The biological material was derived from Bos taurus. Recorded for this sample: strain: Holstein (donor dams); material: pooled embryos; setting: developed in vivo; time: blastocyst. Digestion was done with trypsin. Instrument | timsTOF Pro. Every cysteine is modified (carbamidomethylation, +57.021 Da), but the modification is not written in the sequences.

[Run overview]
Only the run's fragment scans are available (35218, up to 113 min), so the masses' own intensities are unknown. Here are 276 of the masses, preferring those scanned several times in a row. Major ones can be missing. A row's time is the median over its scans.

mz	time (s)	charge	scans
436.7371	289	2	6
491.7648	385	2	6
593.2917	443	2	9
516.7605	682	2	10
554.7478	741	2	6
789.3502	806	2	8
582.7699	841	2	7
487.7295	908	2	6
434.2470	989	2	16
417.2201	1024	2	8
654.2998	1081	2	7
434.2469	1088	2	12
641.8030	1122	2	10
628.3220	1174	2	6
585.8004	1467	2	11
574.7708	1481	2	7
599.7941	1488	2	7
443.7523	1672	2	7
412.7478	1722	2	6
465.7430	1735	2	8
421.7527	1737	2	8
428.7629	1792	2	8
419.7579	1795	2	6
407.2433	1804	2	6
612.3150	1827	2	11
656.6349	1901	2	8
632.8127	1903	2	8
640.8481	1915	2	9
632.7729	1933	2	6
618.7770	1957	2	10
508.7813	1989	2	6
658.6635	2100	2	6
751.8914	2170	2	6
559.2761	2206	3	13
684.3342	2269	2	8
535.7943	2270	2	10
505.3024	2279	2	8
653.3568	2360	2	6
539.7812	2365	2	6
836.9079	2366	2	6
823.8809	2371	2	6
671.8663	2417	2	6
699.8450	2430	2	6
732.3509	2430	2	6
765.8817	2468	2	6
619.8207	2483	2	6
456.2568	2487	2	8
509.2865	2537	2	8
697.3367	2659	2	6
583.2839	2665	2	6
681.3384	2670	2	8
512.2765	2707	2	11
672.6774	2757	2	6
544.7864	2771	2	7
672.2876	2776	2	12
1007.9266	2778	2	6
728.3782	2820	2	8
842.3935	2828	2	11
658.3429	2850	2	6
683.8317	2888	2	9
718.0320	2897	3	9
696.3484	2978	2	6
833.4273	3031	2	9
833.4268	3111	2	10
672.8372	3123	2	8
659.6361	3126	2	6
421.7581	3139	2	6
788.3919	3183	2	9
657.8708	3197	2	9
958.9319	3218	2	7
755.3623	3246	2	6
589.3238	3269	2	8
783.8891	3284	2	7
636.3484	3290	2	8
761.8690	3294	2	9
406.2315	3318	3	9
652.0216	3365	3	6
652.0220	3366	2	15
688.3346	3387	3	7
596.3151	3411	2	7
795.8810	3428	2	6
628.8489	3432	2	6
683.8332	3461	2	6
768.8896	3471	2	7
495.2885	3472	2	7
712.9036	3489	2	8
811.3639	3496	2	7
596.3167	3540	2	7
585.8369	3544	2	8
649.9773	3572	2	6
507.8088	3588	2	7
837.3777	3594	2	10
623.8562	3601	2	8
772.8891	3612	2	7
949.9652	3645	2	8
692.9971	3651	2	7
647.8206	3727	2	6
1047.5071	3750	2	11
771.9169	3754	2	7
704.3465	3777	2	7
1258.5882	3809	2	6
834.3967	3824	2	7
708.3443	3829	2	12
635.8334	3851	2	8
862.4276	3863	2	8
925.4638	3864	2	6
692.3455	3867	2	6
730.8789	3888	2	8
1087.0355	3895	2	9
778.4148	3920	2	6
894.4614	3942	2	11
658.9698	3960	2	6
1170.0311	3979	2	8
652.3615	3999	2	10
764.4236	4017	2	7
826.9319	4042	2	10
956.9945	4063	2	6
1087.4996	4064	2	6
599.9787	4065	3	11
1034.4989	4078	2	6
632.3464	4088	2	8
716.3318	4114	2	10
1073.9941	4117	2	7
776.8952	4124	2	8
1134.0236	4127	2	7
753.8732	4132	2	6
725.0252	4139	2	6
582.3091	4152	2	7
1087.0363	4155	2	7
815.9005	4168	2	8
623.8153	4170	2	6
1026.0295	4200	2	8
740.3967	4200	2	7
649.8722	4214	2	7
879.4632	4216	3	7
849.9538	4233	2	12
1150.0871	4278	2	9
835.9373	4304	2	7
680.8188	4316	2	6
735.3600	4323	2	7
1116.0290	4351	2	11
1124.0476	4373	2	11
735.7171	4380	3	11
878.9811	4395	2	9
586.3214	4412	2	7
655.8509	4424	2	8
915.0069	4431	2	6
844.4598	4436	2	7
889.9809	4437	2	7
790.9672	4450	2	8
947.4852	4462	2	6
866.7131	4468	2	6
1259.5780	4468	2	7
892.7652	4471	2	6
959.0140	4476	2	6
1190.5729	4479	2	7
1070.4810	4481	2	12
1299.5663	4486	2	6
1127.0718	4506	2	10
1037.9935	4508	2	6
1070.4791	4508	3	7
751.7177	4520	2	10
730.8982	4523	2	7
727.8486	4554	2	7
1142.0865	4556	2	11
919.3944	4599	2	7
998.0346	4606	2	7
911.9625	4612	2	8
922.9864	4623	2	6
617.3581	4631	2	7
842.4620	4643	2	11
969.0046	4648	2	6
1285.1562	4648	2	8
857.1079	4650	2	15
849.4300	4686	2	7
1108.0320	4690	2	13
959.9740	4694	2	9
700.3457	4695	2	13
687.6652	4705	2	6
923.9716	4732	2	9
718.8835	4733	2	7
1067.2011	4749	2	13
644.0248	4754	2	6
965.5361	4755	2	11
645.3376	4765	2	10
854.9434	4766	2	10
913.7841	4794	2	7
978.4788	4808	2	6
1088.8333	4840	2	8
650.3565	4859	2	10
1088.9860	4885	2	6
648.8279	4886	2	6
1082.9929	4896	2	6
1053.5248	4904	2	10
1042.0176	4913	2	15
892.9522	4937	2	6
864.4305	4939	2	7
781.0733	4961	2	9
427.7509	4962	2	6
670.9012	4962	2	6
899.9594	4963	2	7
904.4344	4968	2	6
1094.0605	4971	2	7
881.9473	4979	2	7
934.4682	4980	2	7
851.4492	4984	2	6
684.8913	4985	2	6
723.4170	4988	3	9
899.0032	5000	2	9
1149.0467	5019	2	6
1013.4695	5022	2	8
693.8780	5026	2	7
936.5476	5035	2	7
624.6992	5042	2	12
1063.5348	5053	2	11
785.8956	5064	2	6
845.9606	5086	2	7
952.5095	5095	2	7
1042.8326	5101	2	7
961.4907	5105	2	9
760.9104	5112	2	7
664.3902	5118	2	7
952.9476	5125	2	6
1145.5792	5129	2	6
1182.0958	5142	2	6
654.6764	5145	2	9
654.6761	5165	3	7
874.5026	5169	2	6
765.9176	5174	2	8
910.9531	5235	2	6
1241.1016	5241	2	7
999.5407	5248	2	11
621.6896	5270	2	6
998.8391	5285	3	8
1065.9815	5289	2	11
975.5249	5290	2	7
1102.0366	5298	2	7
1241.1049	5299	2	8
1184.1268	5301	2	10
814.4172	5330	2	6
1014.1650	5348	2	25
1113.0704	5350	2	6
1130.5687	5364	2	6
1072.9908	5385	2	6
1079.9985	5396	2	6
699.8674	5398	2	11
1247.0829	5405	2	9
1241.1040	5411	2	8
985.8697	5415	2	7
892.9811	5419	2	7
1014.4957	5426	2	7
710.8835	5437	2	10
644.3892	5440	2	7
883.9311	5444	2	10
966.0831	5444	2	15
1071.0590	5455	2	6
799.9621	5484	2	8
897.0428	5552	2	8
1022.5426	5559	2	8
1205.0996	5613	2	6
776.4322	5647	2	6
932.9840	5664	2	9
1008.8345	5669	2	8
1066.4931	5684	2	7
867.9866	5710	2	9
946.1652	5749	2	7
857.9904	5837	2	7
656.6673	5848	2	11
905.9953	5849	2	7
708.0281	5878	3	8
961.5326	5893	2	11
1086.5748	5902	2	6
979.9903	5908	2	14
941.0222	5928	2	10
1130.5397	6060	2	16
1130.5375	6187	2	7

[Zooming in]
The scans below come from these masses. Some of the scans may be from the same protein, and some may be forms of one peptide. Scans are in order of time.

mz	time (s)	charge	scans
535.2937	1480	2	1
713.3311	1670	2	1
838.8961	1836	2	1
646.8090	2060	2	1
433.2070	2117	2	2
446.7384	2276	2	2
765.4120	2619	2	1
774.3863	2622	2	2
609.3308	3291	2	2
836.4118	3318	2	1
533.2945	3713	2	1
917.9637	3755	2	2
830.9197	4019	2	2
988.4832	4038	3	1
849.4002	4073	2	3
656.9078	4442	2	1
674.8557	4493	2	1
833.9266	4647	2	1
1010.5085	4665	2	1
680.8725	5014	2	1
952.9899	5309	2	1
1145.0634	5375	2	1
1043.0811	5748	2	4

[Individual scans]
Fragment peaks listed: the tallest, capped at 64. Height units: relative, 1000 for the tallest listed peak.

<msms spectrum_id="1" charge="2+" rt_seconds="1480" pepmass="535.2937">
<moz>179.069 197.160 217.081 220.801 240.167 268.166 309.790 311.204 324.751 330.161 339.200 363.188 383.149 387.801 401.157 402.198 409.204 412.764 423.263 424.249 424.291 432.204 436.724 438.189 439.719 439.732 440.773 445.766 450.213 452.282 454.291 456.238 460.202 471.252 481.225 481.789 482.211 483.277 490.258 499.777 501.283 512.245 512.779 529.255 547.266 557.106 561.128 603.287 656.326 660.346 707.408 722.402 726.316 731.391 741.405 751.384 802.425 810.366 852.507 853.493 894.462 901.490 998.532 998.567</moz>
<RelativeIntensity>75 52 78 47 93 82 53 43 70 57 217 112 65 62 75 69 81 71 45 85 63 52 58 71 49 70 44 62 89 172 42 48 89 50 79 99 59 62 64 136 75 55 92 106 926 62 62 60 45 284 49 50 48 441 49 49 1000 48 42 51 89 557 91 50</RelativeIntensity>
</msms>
Peptide call: APVAALPSESK - secure
Ions assigned: y3 +ESK = 363.188 | y4 +S = 450.213 | y5 +P = 547.266 | y6 +L = 660.346 | y7 +A = 731.391 | y8 +A = 802.425 | y9 +V = 901.490 | y10 +P = 998.567 | y10²⁺ = 499.777 | b3 +APV = 268.166 | b4 +A = 339.200 | b8 = 707.408 | y4-H2O = 432.204 | y5-H2O = 529.255 | a3 = 240.167 | a4 = 311.204 | int(SE) = 217.081 | int(PVAAL) = 452.282

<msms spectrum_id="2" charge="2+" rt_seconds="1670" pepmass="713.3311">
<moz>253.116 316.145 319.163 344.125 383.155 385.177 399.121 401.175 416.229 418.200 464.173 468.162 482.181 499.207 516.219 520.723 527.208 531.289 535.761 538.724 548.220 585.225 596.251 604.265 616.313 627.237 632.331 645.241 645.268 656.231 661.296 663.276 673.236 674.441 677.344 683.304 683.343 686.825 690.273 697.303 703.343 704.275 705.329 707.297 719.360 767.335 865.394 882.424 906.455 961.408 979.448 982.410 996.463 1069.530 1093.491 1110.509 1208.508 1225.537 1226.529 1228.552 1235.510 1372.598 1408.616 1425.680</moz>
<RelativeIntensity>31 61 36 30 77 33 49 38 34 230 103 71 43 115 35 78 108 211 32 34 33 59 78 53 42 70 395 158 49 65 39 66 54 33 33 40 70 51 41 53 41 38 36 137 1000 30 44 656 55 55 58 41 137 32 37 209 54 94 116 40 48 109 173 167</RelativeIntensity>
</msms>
Peptide call: SLDNNYSTLNER - secure
Ions assigned: y3 +NER = 418.200 | y4 +L = 531.289 | y5 +T = 632.331 | y6 +S = 719.360 | y7 +Y = 882.424 | y8 +N = 996.463 | y9 +N = 1110.509 | y10 +D = 1225.537 | b3 +SLD = 316.145 | b6 +NNY = 707.297 | y3-NH3 = 401.175 | y7-NH3 = 865.394 | y8-NH3 = 979.448 | y9-NH3 = 1093.491 | y10-NH3 = 1208.508 | y10-H2O²⁺ = 604.265 | y11-NH3²⁺ = 661.296 | b5-NH3 = 527.208 | b6-NH3 = 690.273

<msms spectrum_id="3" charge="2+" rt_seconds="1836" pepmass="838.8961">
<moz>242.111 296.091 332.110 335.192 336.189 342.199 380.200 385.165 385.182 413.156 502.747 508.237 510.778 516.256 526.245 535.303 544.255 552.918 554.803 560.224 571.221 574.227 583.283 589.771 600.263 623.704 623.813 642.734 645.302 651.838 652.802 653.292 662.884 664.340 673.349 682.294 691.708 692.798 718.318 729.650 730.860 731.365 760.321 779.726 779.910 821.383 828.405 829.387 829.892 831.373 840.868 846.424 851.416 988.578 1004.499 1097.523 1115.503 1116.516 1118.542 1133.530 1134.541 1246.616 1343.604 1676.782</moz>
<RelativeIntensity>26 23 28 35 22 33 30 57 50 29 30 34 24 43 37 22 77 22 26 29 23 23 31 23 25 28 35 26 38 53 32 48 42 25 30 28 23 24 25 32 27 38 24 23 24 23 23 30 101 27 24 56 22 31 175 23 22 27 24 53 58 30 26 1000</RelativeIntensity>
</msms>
Peptide call: ESDVLESASSHSLSTK - secure
Ions assigned: y3 +STK = 335.192 | y5 +SL = 535.303 | y8 +SSH = 846.424 | y10 +SA = 1004.499 | y10²⁺ = 502.747 | y11 +E = 1133.530 | y12 +L = 1246.616 | y12²⁺ = 623.813 | y13²⁺ +V = 673.349 | y14²⁺ +D = 730.860 | b3 +ESD = 332.110 | b5 +VL = 544.255 | b7 +ES = 760.321 | b8 +A = 831.373 | y8-H2O = 828.405 | y8-NH3 = 829.387 | y11-H2O = 1115.503 | y11-NH3 = 1116.516 | y13-H2O²⁺ = 664.340 | b4-H2O = 413.156 | b5-H2O = 526.245 | p-H2O²⁺ = 829.892 | p = 1676.782 | int(VLE) = 342.199 | y14²⁺ iso1 = 731.365 | y11 iso1 = 1134.541

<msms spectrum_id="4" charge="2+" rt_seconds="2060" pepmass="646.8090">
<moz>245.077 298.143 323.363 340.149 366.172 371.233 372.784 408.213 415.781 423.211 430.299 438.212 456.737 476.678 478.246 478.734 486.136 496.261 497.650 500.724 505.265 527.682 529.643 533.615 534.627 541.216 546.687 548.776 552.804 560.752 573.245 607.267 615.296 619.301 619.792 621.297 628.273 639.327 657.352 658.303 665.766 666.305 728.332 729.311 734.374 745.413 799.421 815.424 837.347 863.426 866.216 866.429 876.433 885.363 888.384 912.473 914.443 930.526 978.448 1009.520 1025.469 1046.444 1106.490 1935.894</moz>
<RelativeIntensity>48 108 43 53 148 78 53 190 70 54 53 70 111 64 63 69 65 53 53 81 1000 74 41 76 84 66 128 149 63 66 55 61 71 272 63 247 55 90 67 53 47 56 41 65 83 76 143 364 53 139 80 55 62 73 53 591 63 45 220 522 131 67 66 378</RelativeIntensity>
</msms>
Peptide call: VSQDELDAM(ox)IR - probable
Ions assigned: y5 = 621.297 | y6 +L = 734.374 | y7 +E = 863.426 | y8 +D = 978.448 | y7-H2O²⁺ = 423.211 | b3-NH3 = 298.143 | b5-H2O = 541.216

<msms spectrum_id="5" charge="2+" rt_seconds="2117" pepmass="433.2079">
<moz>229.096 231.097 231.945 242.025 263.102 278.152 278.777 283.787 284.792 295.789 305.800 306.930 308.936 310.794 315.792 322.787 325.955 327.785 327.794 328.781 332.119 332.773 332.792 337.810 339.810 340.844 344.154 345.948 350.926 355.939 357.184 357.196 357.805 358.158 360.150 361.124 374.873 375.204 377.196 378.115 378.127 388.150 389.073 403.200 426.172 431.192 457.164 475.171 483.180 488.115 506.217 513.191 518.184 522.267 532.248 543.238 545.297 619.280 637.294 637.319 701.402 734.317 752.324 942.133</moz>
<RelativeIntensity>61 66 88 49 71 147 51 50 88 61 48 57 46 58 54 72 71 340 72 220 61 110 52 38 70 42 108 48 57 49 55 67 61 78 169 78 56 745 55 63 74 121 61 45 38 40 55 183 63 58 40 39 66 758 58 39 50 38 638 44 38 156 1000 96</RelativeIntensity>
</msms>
Peptide call: LDDFPMK - secure
Ions assigned: y2 +MK = 278.152 | y3 +P = 375.204 | y4 +F = 522.267 | y5 +D = 637.294 | y6 +D = 752.324 | y3-H2O = 357.196 | y6-H2O = 734.317 | int(DF) = 263.102 | int(DDF) = 378.127

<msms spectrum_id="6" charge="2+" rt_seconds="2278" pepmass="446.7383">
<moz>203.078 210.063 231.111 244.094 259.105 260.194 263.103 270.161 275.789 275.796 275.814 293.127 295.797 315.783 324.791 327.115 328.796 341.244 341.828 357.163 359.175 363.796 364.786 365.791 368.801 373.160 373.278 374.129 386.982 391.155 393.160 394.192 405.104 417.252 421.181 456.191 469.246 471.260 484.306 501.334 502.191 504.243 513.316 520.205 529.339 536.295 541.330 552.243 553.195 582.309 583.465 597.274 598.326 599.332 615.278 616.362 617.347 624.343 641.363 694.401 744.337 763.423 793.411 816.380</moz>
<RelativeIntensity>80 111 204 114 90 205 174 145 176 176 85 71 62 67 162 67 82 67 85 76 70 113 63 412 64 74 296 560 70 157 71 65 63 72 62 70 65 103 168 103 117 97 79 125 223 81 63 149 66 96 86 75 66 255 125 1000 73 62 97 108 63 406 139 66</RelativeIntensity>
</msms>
Peptide call: EFDQIIK - secure
Ions assigned: y2 +IK = 260.194 | y3 +I = 373.278 | y4 +Q = 501.334 | y5 +D = 616.362 | y6 +F = 763.423 | b4 = 520.205 | y4-NH3 = 484.306 | y5-NH3 = 599.332 | b2-H2O = 259.105 | b3-H2O = 374.129 | b4-H2O = 502.191 | b5-H2O = 615.278 | int(FDQ) = 391.155 | int(FDQI) = 504.243

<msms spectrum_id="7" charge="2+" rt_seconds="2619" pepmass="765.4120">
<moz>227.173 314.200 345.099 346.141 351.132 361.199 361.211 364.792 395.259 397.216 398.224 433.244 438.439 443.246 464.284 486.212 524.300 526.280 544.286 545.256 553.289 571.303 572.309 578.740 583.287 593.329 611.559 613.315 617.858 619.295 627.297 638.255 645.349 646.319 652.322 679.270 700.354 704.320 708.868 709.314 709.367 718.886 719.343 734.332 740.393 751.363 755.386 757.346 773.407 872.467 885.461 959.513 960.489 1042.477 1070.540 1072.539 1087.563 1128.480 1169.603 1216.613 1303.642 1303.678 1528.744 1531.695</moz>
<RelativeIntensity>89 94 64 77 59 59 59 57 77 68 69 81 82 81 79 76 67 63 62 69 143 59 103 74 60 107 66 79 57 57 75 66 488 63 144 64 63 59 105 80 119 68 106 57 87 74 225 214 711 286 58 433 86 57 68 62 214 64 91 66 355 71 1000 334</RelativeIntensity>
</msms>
Peptide call: LISEQSVQGNLVDK - secure
Ions assigned: y6 = 645.349 | y7 +Q = 773.407 | y8 +V = 872.467 | y9 +S = 959.513 | y10 +Q = 1087.563 | y10²⁺ = 544.286 | y11 +E = 1216.613 | y12 +S = 1303.642 | y12²⁺ = 652.322 | y13²⁺ +I = 708.868 | b2 +LI = 227.173 | b3 +S = 314.200 | b4 +E = 443.246 | b5 +Q = 571.303 | b8 +SVQ = 885.461 | b11 +GNL = 1169.603 | y10-NH3 = 1070.540 | y13-NH3²⁺ = 700.354 | b5-H2O = 553.289 | y13²⁺ iso1 = 709.367

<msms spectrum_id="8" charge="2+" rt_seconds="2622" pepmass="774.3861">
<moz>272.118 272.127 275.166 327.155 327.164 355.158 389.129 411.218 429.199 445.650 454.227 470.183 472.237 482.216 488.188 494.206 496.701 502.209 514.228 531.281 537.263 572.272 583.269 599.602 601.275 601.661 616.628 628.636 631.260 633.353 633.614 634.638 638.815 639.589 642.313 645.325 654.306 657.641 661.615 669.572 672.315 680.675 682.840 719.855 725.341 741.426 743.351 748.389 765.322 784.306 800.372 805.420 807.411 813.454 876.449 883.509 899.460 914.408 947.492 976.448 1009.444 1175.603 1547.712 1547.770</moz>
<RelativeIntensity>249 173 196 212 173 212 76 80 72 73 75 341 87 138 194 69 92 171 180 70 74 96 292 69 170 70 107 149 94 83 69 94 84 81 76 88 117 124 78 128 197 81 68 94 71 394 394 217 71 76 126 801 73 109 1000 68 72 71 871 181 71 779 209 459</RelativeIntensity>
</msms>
Peptide call: ESGVDIAAGNM(ox)LVQK - secure
Ions assigned: y2 +QK = 275.166 | y6 = 748.389 | y7 +G = 805.420 | y8 +A = 876.449 | y9 +A = 947.492 | y11 +DI = 1175.603 | b5 = 488.188 | b6 +I = 601.275 | b7 +A = 672.315 | b8 +A = 743.351 | b9 +G = 800.372 | b10 +N = 914.408 | b4-H2O = 355.158 | b5-H2O = 470.183 | b6-H2O = 583.269 | b7-H2O = 654.306 | b8-H2O = 725.341 | p = 1547.770

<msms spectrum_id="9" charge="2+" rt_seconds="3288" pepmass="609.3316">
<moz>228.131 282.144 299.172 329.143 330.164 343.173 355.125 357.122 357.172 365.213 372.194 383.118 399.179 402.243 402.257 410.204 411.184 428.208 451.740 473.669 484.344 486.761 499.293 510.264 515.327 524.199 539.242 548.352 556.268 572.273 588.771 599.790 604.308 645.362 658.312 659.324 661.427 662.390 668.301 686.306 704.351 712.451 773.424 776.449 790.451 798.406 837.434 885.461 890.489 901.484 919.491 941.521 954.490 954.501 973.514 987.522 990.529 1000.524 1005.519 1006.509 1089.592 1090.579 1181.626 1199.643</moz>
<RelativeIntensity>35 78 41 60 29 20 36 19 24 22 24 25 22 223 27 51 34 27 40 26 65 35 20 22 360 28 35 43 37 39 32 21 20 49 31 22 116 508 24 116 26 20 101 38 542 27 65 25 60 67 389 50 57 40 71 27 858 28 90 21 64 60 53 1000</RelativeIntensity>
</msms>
Peptide call: QVAEQFLNIR - secure
Ions assigned: y3 +NIR = 402.243 | y4 +L = 515.327 | y5 +F = 662.390 | y6 +Q = 790.451 | y7 +E = 919.491 | y8 +A = 990.529 | y9 +V = 1089.592 | b2 +QV = 228.131 | b3 +A = 299.172 | b4 +E = 428.208 | b5 +Q = 556.268 | y5-NH3 = 645.362 | y6-NH3 = 773.424 | y7-H2O = 901.484 | y7-NH3²⁺ = 451.740 | y8-NH3 = 973.514 | y8-H2O²⁺ = 486.761 | b3-NH3 = 282.144 | b4-H2O = 410.204 | b4-NH3 = 411.184 | b5-NH3 = 539.242 | b6-NH3 = 686.306 | b7-H2O = 798.406 | int(AEQ) = 329.143

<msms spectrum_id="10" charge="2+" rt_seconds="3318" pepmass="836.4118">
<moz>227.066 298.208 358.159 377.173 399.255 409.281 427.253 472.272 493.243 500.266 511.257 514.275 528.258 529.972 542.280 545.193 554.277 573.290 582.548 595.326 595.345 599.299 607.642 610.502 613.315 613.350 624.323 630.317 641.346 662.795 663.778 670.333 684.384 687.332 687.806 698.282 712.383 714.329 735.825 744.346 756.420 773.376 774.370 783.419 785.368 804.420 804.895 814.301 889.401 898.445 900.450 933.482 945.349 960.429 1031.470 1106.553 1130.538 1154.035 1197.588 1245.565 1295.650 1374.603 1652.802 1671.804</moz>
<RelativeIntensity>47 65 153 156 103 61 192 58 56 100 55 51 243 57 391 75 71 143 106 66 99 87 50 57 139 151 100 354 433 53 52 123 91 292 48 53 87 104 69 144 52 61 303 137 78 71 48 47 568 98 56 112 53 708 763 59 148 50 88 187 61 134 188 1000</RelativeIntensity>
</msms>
Peptide call: LALEDVAADSGGPVSDR - secure
Ions assigned: y3 +SDR = 377.173 | y5 +PV = 573.290 | y6 +G = 630.317 | y7 +G = 687.332 | y8 +S = 774.370 | y9 +D = 889.401 | y10 +A = 960.429 | y11 +A = 1031.470 | y12 +V = 1130.538 | y13 +D = 1245.565 | y14 +E = 1374.603 | y14²⁺ = 687.806 | y15²⁺ +L = 744.346 | b3 +LAL = 298.208 | b4 +E = 427.253 | b5 +D = 542.280 | b6 +V = 641.346 | b7 +A = 712.383 | b8 +A = 783.419 | b9 +D = 898.445 | b14 = 1295.650 | y15-NH3²⁺ = 735.825 | a4 = 399.255 | a6 = 613.350 | a7 = 684.384 | p = 1671.804 | int(LED) = 358.159

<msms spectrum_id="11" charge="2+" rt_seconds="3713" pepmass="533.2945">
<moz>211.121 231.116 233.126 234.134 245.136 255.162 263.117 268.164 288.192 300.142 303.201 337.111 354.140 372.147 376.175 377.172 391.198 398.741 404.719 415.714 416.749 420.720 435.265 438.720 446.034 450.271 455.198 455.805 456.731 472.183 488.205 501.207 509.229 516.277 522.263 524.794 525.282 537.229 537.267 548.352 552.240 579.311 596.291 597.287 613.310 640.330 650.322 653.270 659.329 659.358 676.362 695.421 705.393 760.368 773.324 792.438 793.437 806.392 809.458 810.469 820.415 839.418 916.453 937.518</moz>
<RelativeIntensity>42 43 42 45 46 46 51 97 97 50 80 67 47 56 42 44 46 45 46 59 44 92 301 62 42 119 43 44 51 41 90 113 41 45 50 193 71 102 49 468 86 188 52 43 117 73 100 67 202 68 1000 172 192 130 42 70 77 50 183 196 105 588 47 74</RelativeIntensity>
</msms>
Peptide call: QQNFLFLR - secure
Ions assigned: y3 +FLR = 435.265 | y4 +L = 548.352 | y5 +F = 695.421 | y6 +N = 809.458 | y7 +Q = 937.518 | y6-NH3 = 792.438 | b3-NH3 = 354.140 | b4-NH3 = 501.207 | b5-H2O = 613.310 | b6-H2O = 760.368 | int(NFLF) = 522.263

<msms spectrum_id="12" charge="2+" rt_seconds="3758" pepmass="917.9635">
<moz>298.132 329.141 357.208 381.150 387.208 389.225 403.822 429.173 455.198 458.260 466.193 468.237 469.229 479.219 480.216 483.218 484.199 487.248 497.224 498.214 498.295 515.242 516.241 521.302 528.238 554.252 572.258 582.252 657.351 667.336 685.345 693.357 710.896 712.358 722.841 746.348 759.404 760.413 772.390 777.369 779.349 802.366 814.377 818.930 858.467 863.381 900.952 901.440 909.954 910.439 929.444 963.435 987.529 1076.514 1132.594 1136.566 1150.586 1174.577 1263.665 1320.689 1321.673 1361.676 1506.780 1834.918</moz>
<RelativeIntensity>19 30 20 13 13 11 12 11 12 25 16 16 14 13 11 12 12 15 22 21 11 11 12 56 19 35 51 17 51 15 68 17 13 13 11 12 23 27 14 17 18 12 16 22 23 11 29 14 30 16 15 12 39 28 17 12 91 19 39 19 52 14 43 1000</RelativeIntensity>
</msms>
Peptide call: AQESVGIYEVTHQFVK - secure
Ions assigned: y4 = 521.302 | y6 +TH = 759.404 | y7 +V = 858.467 | y8 +E = 987.529 | y9 +Y = 1150.586 | y10 +I = 1263.665 | y11 +G = 1320.689 | y13 +SV = 1506.780 | b3 +AQE = 329.141 | b5 +SV = 515.242 | b6 +G = 572.258 | b7 +I = 685.345 | b10 +YEV = 1076.514 | b5-H2O = 497.224 | b5-NH3 = 498.214 | b6-H2O = 554.252 | b7-H2O = 667.336 | a5 = 487.248 | a7 = 657.351 | p = 1834.918 | int(SVGI) = 357.208

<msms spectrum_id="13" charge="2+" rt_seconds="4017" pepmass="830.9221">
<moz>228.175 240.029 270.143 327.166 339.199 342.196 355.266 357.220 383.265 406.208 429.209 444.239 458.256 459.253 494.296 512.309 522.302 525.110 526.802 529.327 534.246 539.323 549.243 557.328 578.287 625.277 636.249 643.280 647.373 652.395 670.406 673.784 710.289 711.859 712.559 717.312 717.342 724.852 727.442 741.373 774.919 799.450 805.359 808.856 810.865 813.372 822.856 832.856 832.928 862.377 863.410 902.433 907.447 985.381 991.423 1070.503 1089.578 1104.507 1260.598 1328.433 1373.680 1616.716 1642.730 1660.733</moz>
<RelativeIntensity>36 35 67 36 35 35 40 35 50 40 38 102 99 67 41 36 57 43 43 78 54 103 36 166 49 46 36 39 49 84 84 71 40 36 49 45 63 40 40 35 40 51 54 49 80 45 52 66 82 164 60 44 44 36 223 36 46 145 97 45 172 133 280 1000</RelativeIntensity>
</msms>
Peptide call: SSIIGVIEGGDVTEER - secure
Ions assigned: y4 = 534.246 | y7 +GDV = 805.359 | y8 +G = 862.377 | y9 +E = 991.423 | y10 +I = 1104.507 | y12 +GV = 1260.598 | y13 +I = 1373.680 | b5 = 458.256 | b6 +V = 557.328 | b7 +I = 670.406 | b8 +E = 799.450 | b3-H2O = 270.143 | b7-H2O = 652.395 | a6 = 529.327 | int(VIE) = 342.196

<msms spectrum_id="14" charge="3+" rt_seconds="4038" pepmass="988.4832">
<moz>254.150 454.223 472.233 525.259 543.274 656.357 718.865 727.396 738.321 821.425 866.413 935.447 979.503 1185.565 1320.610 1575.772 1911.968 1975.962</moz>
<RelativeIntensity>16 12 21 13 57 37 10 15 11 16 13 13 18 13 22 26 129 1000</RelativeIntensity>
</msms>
Peptide call: unknown

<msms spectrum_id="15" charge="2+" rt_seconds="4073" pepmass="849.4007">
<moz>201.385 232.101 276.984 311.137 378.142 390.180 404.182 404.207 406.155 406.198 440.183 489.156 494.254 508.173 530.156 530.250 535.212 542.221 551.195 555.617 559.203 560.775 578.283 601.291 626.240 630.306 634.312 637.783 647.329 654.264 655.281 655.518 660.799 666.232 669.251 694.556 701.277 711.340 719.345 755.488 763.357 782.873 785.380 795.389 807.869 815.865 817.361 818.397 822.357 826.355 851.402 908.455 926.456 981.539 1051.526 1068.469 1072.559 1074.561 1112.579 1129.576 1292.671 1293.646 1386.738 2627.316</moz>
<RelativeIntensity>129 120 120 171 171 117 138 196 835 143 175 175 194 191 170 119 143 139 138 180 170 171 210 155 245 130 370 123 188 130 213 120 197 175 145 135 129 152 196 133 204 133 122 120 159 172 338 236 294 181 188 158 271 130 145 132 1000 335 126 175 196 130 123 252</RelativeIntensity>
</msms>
Peptide call: FEEYGPVIECDIVK - secure
Ions assigned: y5 = 634.312 | y6 +E = 763.357 | y9 +PVI = 1072.559 | y10 +G = 1129.576 | y12²⁺ +EY = 711.340 | b3 +FEE = 406.155 | b5 +YG = 626.240 | b7 +PV = 822.357

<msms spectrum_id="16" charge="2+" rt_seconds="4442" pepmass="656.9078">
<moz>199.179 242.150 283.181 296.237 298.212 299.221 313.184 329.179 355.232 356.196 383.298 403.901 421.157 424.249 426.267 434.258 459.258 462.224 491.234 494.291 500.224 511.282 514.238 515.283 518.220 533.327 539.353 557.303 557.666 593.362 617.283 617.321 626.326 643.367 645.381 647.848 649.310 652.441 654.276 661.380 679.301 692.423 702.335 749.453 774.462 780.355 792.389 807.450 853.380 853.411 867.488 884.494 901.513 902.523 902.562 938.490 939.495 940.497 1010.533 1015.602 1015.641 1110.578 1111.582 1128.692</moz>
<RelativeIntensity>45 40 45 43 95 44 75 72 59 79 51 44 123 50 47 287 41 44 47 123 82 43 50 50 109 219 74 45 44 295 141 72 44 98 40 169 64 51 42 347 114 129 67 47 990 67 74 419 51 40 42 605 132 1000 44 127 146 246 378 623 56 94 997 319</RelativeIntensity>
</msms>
Peptide call: LALIQLQVSSIK - secure
Ions assigned: y4 = 434.258 | y5 +V = 533.327 | y6 +Q = 661.380 | y7 +L = 774.462 | y8 +Q = 902.523 | y9 +I = 1015.602 | y10 +L = 1128.692 | b3 +LAL = 298.212 | b5 +IQ = 539.353 | b6 +L = 652.441 | y6-H2O = 643.367 | int(LIQ) = 355.232 | int(ALIQ) = 426.267
Another precursor seems to contribute: TVTAMDVVYALK (2+), giving y4 = 494.291 | y5 = 593.362 | y7 = 807.450 | y8 = 938.490 | y10 = 1110.578

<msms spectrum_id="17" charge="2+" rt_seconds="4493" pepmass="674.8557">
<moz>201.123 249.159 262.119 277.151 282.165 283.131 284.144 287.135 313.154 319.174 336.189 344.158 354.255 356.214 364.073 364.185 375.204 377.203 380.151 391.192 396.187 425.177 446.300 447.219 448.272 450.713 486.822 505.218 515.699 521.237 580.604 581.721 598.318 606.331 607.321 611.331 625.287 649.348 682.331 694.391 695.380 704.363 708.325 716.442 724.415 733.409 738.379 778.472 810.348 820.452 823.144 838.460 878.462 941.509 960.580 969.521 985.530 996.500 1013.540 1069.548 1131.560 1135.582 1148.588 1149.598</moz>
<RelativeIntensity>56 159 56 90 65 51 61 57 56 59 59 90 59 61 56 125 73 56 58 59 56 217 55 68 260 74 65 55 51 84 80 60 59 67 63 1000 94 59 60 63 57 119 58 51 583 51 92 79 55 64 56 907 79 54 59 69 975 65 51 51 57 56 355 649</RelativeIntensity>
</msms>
Peptide call: SLYFNIYLSTK - secure
Ions assigned: y4 = 448.272 | y5 +Y = 611.331 | y6 +I = 724.415 | y7 +N = 838.460 | y8 +F = 985.530 | y9 +Y = 1148.588 | b2 +SL = 201.123 | b3 +Y = 364.185 | b5 +FN = 625.287 | b6 +I = 738.379 | y7-H2O = 820.452 | y9-NH3 = 1131.560 | b8-H2O = 996.500 | a3 = 336.189 | int(LY-CO) = 249.159 | int(LY) = 277.151 | int(NIY) = 391.192 | int(YFN) = 425.177

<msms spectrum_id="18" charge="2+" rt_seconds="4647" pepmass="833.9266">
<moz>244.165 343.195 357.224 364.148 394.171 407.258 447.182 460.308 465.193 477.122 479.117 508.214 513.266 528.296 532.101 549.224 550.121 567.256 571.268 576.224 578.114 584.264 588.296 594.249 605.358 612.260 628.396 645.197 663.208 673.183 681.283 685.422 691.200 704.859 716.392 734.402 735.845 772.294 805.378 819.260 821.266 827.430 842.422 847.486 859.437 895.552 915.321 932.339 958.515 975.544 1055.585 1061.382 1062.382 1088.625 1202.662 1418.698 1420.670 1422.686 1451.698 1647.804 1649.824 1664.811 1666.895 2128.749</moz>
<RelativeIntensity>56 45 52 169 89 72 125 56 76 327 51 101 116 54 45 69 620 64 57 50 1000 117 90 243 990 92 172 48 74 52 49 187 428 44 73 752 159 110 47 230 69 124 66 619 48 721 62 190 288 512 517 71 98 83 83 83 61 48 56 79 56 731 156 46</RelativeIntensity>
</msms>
Peptide call: TFDTFCPLGPALVTK - secure
Ions assigned: y4 = 460.308 | y6 +PA = 628.396 | y7 +G = 685.422 | y9 +PL = 895.552 | y10 +C = 1055.585 | y10²⁺ = 528.296 | y11 +F = 1202.662 | b3 +TFD = 364.148 | b4 +T = 465.193 | b5 +F = 612.260 | b6 +C = 772.294 | b4-H2O = 447.182 | b5-H2O = 594.249 | a5 = 584.264

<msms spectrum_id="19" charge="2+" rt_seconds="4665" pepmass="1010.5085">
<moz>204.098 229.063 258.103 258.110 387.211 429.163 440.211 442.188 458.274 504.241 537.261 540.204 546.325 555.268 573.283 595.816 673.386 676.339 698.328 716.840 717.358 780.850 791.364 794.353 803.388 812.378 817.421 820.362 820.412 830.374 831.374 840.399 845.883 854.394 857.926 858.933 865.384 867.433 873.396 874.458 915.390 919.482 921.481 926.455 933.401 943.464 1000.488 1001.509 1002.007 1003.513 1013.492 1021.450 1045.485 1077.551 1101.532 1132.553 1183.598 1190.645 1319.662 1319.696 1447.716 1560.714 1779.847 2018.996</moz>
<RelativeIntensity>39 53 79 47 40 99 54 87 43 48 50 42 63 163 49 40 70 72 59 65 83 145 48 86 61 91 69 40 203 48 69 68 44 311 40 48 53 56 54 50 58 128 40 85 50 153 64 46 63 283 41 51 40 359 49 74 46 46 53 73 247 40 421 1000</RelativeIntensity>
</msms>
Peptide call: DGTISVQELGTVM(ox)QEVGLK - secure
Ions assigned: y6 = 673.386 | y7 +M(ox) = 820.412 | y8 +V = 919.482 | y10 +GT = 1077.551 | y11 +L = 1190.645 | y11²⁺ = 595.816 | y12 +E = 1319.696 | y13 +Q = 1447.716 | y15²⁺ +SV = 817.421 | b6 = 573.283 | b8 +QE = 830.374 | b9 +L = 943.464 | b10 +G = 1000.488 | b11 +T = 1101.532 | y7-NH3 = 803.388 | y9-NH3 = 1003.513 | b6-H2O = 555.268 | b8-H2O = 812.378 | p-H2O²⁺ = 1001.509 | p-NH3²⁺ = 1002.007

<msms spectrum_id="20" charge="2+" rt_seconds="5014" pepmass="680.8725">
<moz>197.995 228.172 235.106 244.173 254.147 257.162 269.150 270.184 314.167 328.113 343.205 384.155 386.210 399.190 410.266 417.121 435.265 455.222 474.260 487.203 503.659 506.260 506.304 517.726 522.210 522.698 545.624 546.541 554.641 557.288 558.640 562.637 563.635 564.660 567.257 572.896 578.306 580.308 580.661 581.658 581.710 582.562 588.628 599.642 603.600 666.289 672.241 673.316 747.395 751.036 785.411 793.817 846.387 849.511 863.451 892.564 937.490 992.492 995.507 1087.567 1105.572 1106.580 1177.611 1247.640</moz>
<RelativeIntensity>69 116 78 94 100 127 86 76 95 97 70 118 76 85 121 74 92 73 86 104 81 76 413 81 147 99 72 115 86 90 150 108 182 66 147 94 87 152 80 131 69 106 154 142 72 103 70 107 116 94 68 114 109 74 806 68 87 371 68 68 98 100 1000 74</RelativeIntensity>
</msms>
Peptide call: IAALEDELAFLR - secure
Ions assigned: y3 +FLR = 435.265 | y4 +A = 506.304 | y7 +DEL = 863.451 | y8 +E = 992.492 | y9 +L = 1105.572 | y11 +AA = 1247.640 | y9-H2O = 1087.567 | int(ALE) = 314.167 | y9 iso1 = 1106.580

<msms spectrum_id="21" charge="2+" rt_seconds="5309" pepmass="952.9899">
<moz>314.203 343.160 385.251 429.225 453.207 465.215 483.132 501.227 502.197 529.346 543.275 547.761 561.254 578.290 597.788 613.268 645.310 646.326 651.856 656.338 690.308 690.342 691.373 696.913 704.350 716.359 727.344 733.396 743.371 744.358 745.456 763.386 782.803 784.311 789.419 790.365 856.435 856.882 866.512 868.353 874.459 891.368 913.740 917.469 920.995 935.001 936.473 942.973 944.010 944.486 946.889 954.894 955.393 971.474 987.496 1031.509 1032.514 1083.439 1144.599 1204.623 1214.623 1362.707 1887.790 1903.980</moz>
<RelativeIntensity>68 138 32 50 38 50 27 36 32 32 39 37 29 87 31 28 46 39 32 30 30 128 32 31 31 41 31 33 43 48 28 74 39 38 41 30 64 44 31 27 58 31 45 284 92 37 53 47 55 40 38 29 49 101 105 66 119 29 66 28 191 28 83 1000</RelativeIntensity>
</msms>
Peptide call: SLIDNFALNPEILCSAK - secure
Ions assigned: y4 = 465.215 | y5 +L = 578.290 | y6 +I = 691.373 | y8 +PE = 917.469 | y9 +N = 1031.509 | y10 +L = 1144.599 | y12 +FA = 1362.707 | b3 +SLI = 314.203 | b4 +D = 429.225 | b5 +N = 543.275 | b6 +F = 690.342 | b8 +AL = 874.459 | b11 +NPE = 1214.623 | b7-H2O = 743.371 | b7-NH3 = 744.358 | b8-H2O = 856.435 | b9-NH3 = 971.474 | p-NH3²⁺ = 944.486 | int(IDN) = 343.160

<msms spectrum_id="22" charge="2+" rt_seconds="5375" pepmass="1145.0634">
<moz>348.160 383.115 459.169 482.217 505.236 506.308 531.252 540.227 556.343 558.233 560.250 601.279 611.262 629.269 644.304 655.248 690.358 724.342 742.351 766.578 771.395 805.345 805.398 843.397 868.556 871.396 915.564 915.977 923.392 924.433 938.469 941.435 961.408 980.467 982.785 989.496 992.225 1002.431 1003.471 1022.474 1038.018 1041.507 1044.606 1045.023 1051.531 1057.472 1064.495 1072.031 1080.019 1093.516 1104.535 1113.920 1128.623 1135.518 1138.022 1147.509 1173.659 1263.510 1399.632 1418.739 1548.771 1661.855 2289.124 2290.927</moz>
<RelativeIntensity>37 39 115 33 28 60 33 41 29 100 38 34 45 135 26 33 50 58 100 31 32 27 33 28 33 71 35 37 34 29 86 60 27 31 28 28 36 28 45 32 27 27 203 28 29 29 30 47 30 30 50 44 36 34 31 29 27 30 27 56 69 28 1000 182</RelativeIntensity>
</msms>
Peptide call: EEEAVAIEMNEPVQLTFALR - probable
Ions assigned: y4 = 506.308 | y9 = 1044.606 | y10 +E = 1173.659 | y12 +MN = 1418.739 | y16²⁺ = 915.977 | b4 = 459.169 | b5 +V = 558.233 | b6 +A = 629.269 | b7 +I = 742.351 | b8 +E = 871.396 | b9 +M = 1002.431 | y19-NH3²⁺ = 1072.031 | b5-H2O = 540.227 | b6-H2O = 611.262 | b7-H2O = 724.342 | a6 = 601.279 | a8 = 843.397 | p = 2289.124

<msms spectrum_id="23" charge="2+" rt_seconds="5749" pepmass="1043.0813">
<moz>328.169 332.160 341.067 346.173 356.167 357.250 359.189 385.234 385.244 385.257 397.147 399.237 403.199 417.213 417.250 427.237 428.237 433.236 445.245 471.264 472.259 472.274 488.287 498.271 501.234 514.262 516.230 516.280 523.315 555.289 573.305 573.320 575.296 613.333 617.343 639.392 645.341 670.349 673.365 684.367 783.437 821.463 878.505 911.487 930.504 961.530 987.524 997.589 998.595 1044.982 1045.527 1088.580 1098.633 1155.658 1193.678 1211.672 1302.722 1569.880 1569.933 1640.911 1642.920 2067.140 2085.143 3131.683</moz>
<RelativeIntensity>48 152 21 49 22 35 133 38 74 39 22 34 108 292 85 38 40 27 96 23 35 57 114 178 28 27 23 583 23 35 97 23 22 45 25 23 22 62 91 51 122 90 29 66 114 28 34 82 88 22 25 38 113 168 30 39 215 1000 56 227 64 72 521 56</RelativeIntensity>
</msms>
Peptide call: VMTIAPGLFGTPLLTTLPDK - secure
Ions assigned: y3 +PDK = 359.189 | y4 +L = 472.274 | y5 +T = 573.320 | y9 = 997.589 | y10 +T = 1098.633 | y11 +G = 1155.658 | y12 +F = 1302.722 | y15 +PGL = 1569.880 | y16 +A = 1640.911 | b3 +VMT = 332.160 | b4 +I = 445.245 | b5 +A = 516.280 | b6 +P = 613.333 | b7 +G = 670.349 | b8 +L = 783.437 | b9 +F = 930.504 | b10 +G = 987.524 | b11 +T = 1088.580 | b4-H2O = 427.237 | b5-H2O = 498.271 | a4 = 417.250 | a5 = 488.287 | p = 2085.143 | int(MTIA) = 417.213 | y9 iso1 = 998.595

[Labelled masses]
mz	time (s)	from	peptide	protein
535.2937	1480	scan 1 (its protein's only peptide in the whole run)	APVAALPSESK	ZFP64 (rests on one peptide)
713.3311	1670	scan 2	SLDNNYSTLNER	CTNND1
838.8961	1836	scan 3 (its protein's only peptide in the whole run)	ESDVLESASSHSLSTK	WDR44 (rests on one peptide)
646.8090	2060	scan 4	VSQDELDAM(ox)IR	CALML5
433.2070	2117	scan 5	LDDFPMK	PADI6
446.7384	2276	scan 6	EFDQIIK	Fumarate hydratase, mitochondrial (Q148D3)
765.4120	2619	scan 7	LISEQSVQGNLVDK	RIF1
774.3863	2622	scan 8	ESGVDIAAGNM(ox)LVQK	GART
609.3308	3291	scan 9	QVAEQFLNIR	UQCRC2
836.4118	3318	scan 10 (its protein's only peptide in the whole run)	LALEDVAADSGGPVSDR	TDRP (rests on one peptide)
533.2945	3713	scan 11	QQNFLFLR	TRMT10C
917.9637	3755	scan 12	AQESVGIYEVTHQFVK	CZIB
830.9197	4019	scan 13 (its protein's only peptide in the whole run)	SSIIGVIEGGDVTEER	QTRT2 (rests on one peptide)
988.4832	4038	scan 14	unknown	-
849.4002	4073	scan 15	FEEYGPVIECDIVK	RBM4
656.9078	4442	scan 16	LALIQLQVSSIK	NIT2
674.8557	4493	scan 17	SLYFNIYLSTK	LY96
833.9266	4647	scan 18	TFDTFCPLGPALVTK	FAHD2B (or a close relative)
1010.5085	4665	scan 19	DGTISVQELGTVM(ox)QEVGLK	CALML5
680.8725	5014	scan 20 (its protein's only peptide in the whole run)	IAALEDELAFLR	MTFR2 (rests on one peptide)
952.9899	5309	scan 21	SLIDNFALNPEILCSAK	RIF1
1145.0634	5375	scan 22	EEEAVAIEMNEPVQLTFALR	PCNA
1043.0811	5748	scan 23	VMTIAPGLFGTPLLTTLPDK	HSD17B10

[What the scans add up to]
- Scans 4 and 19: 2 peptides of CALML5 protein (CALML5, A4IFQ6). These scans cover residues 25-43 and 116-126 of its 148 residues.
- Scans 7 and 21: 2 peptides of Telomere-associated protein RIF1 (RIF1, E1BCK1). These scans cover residues 374-390 and 1538-1551 of its 2540 residues.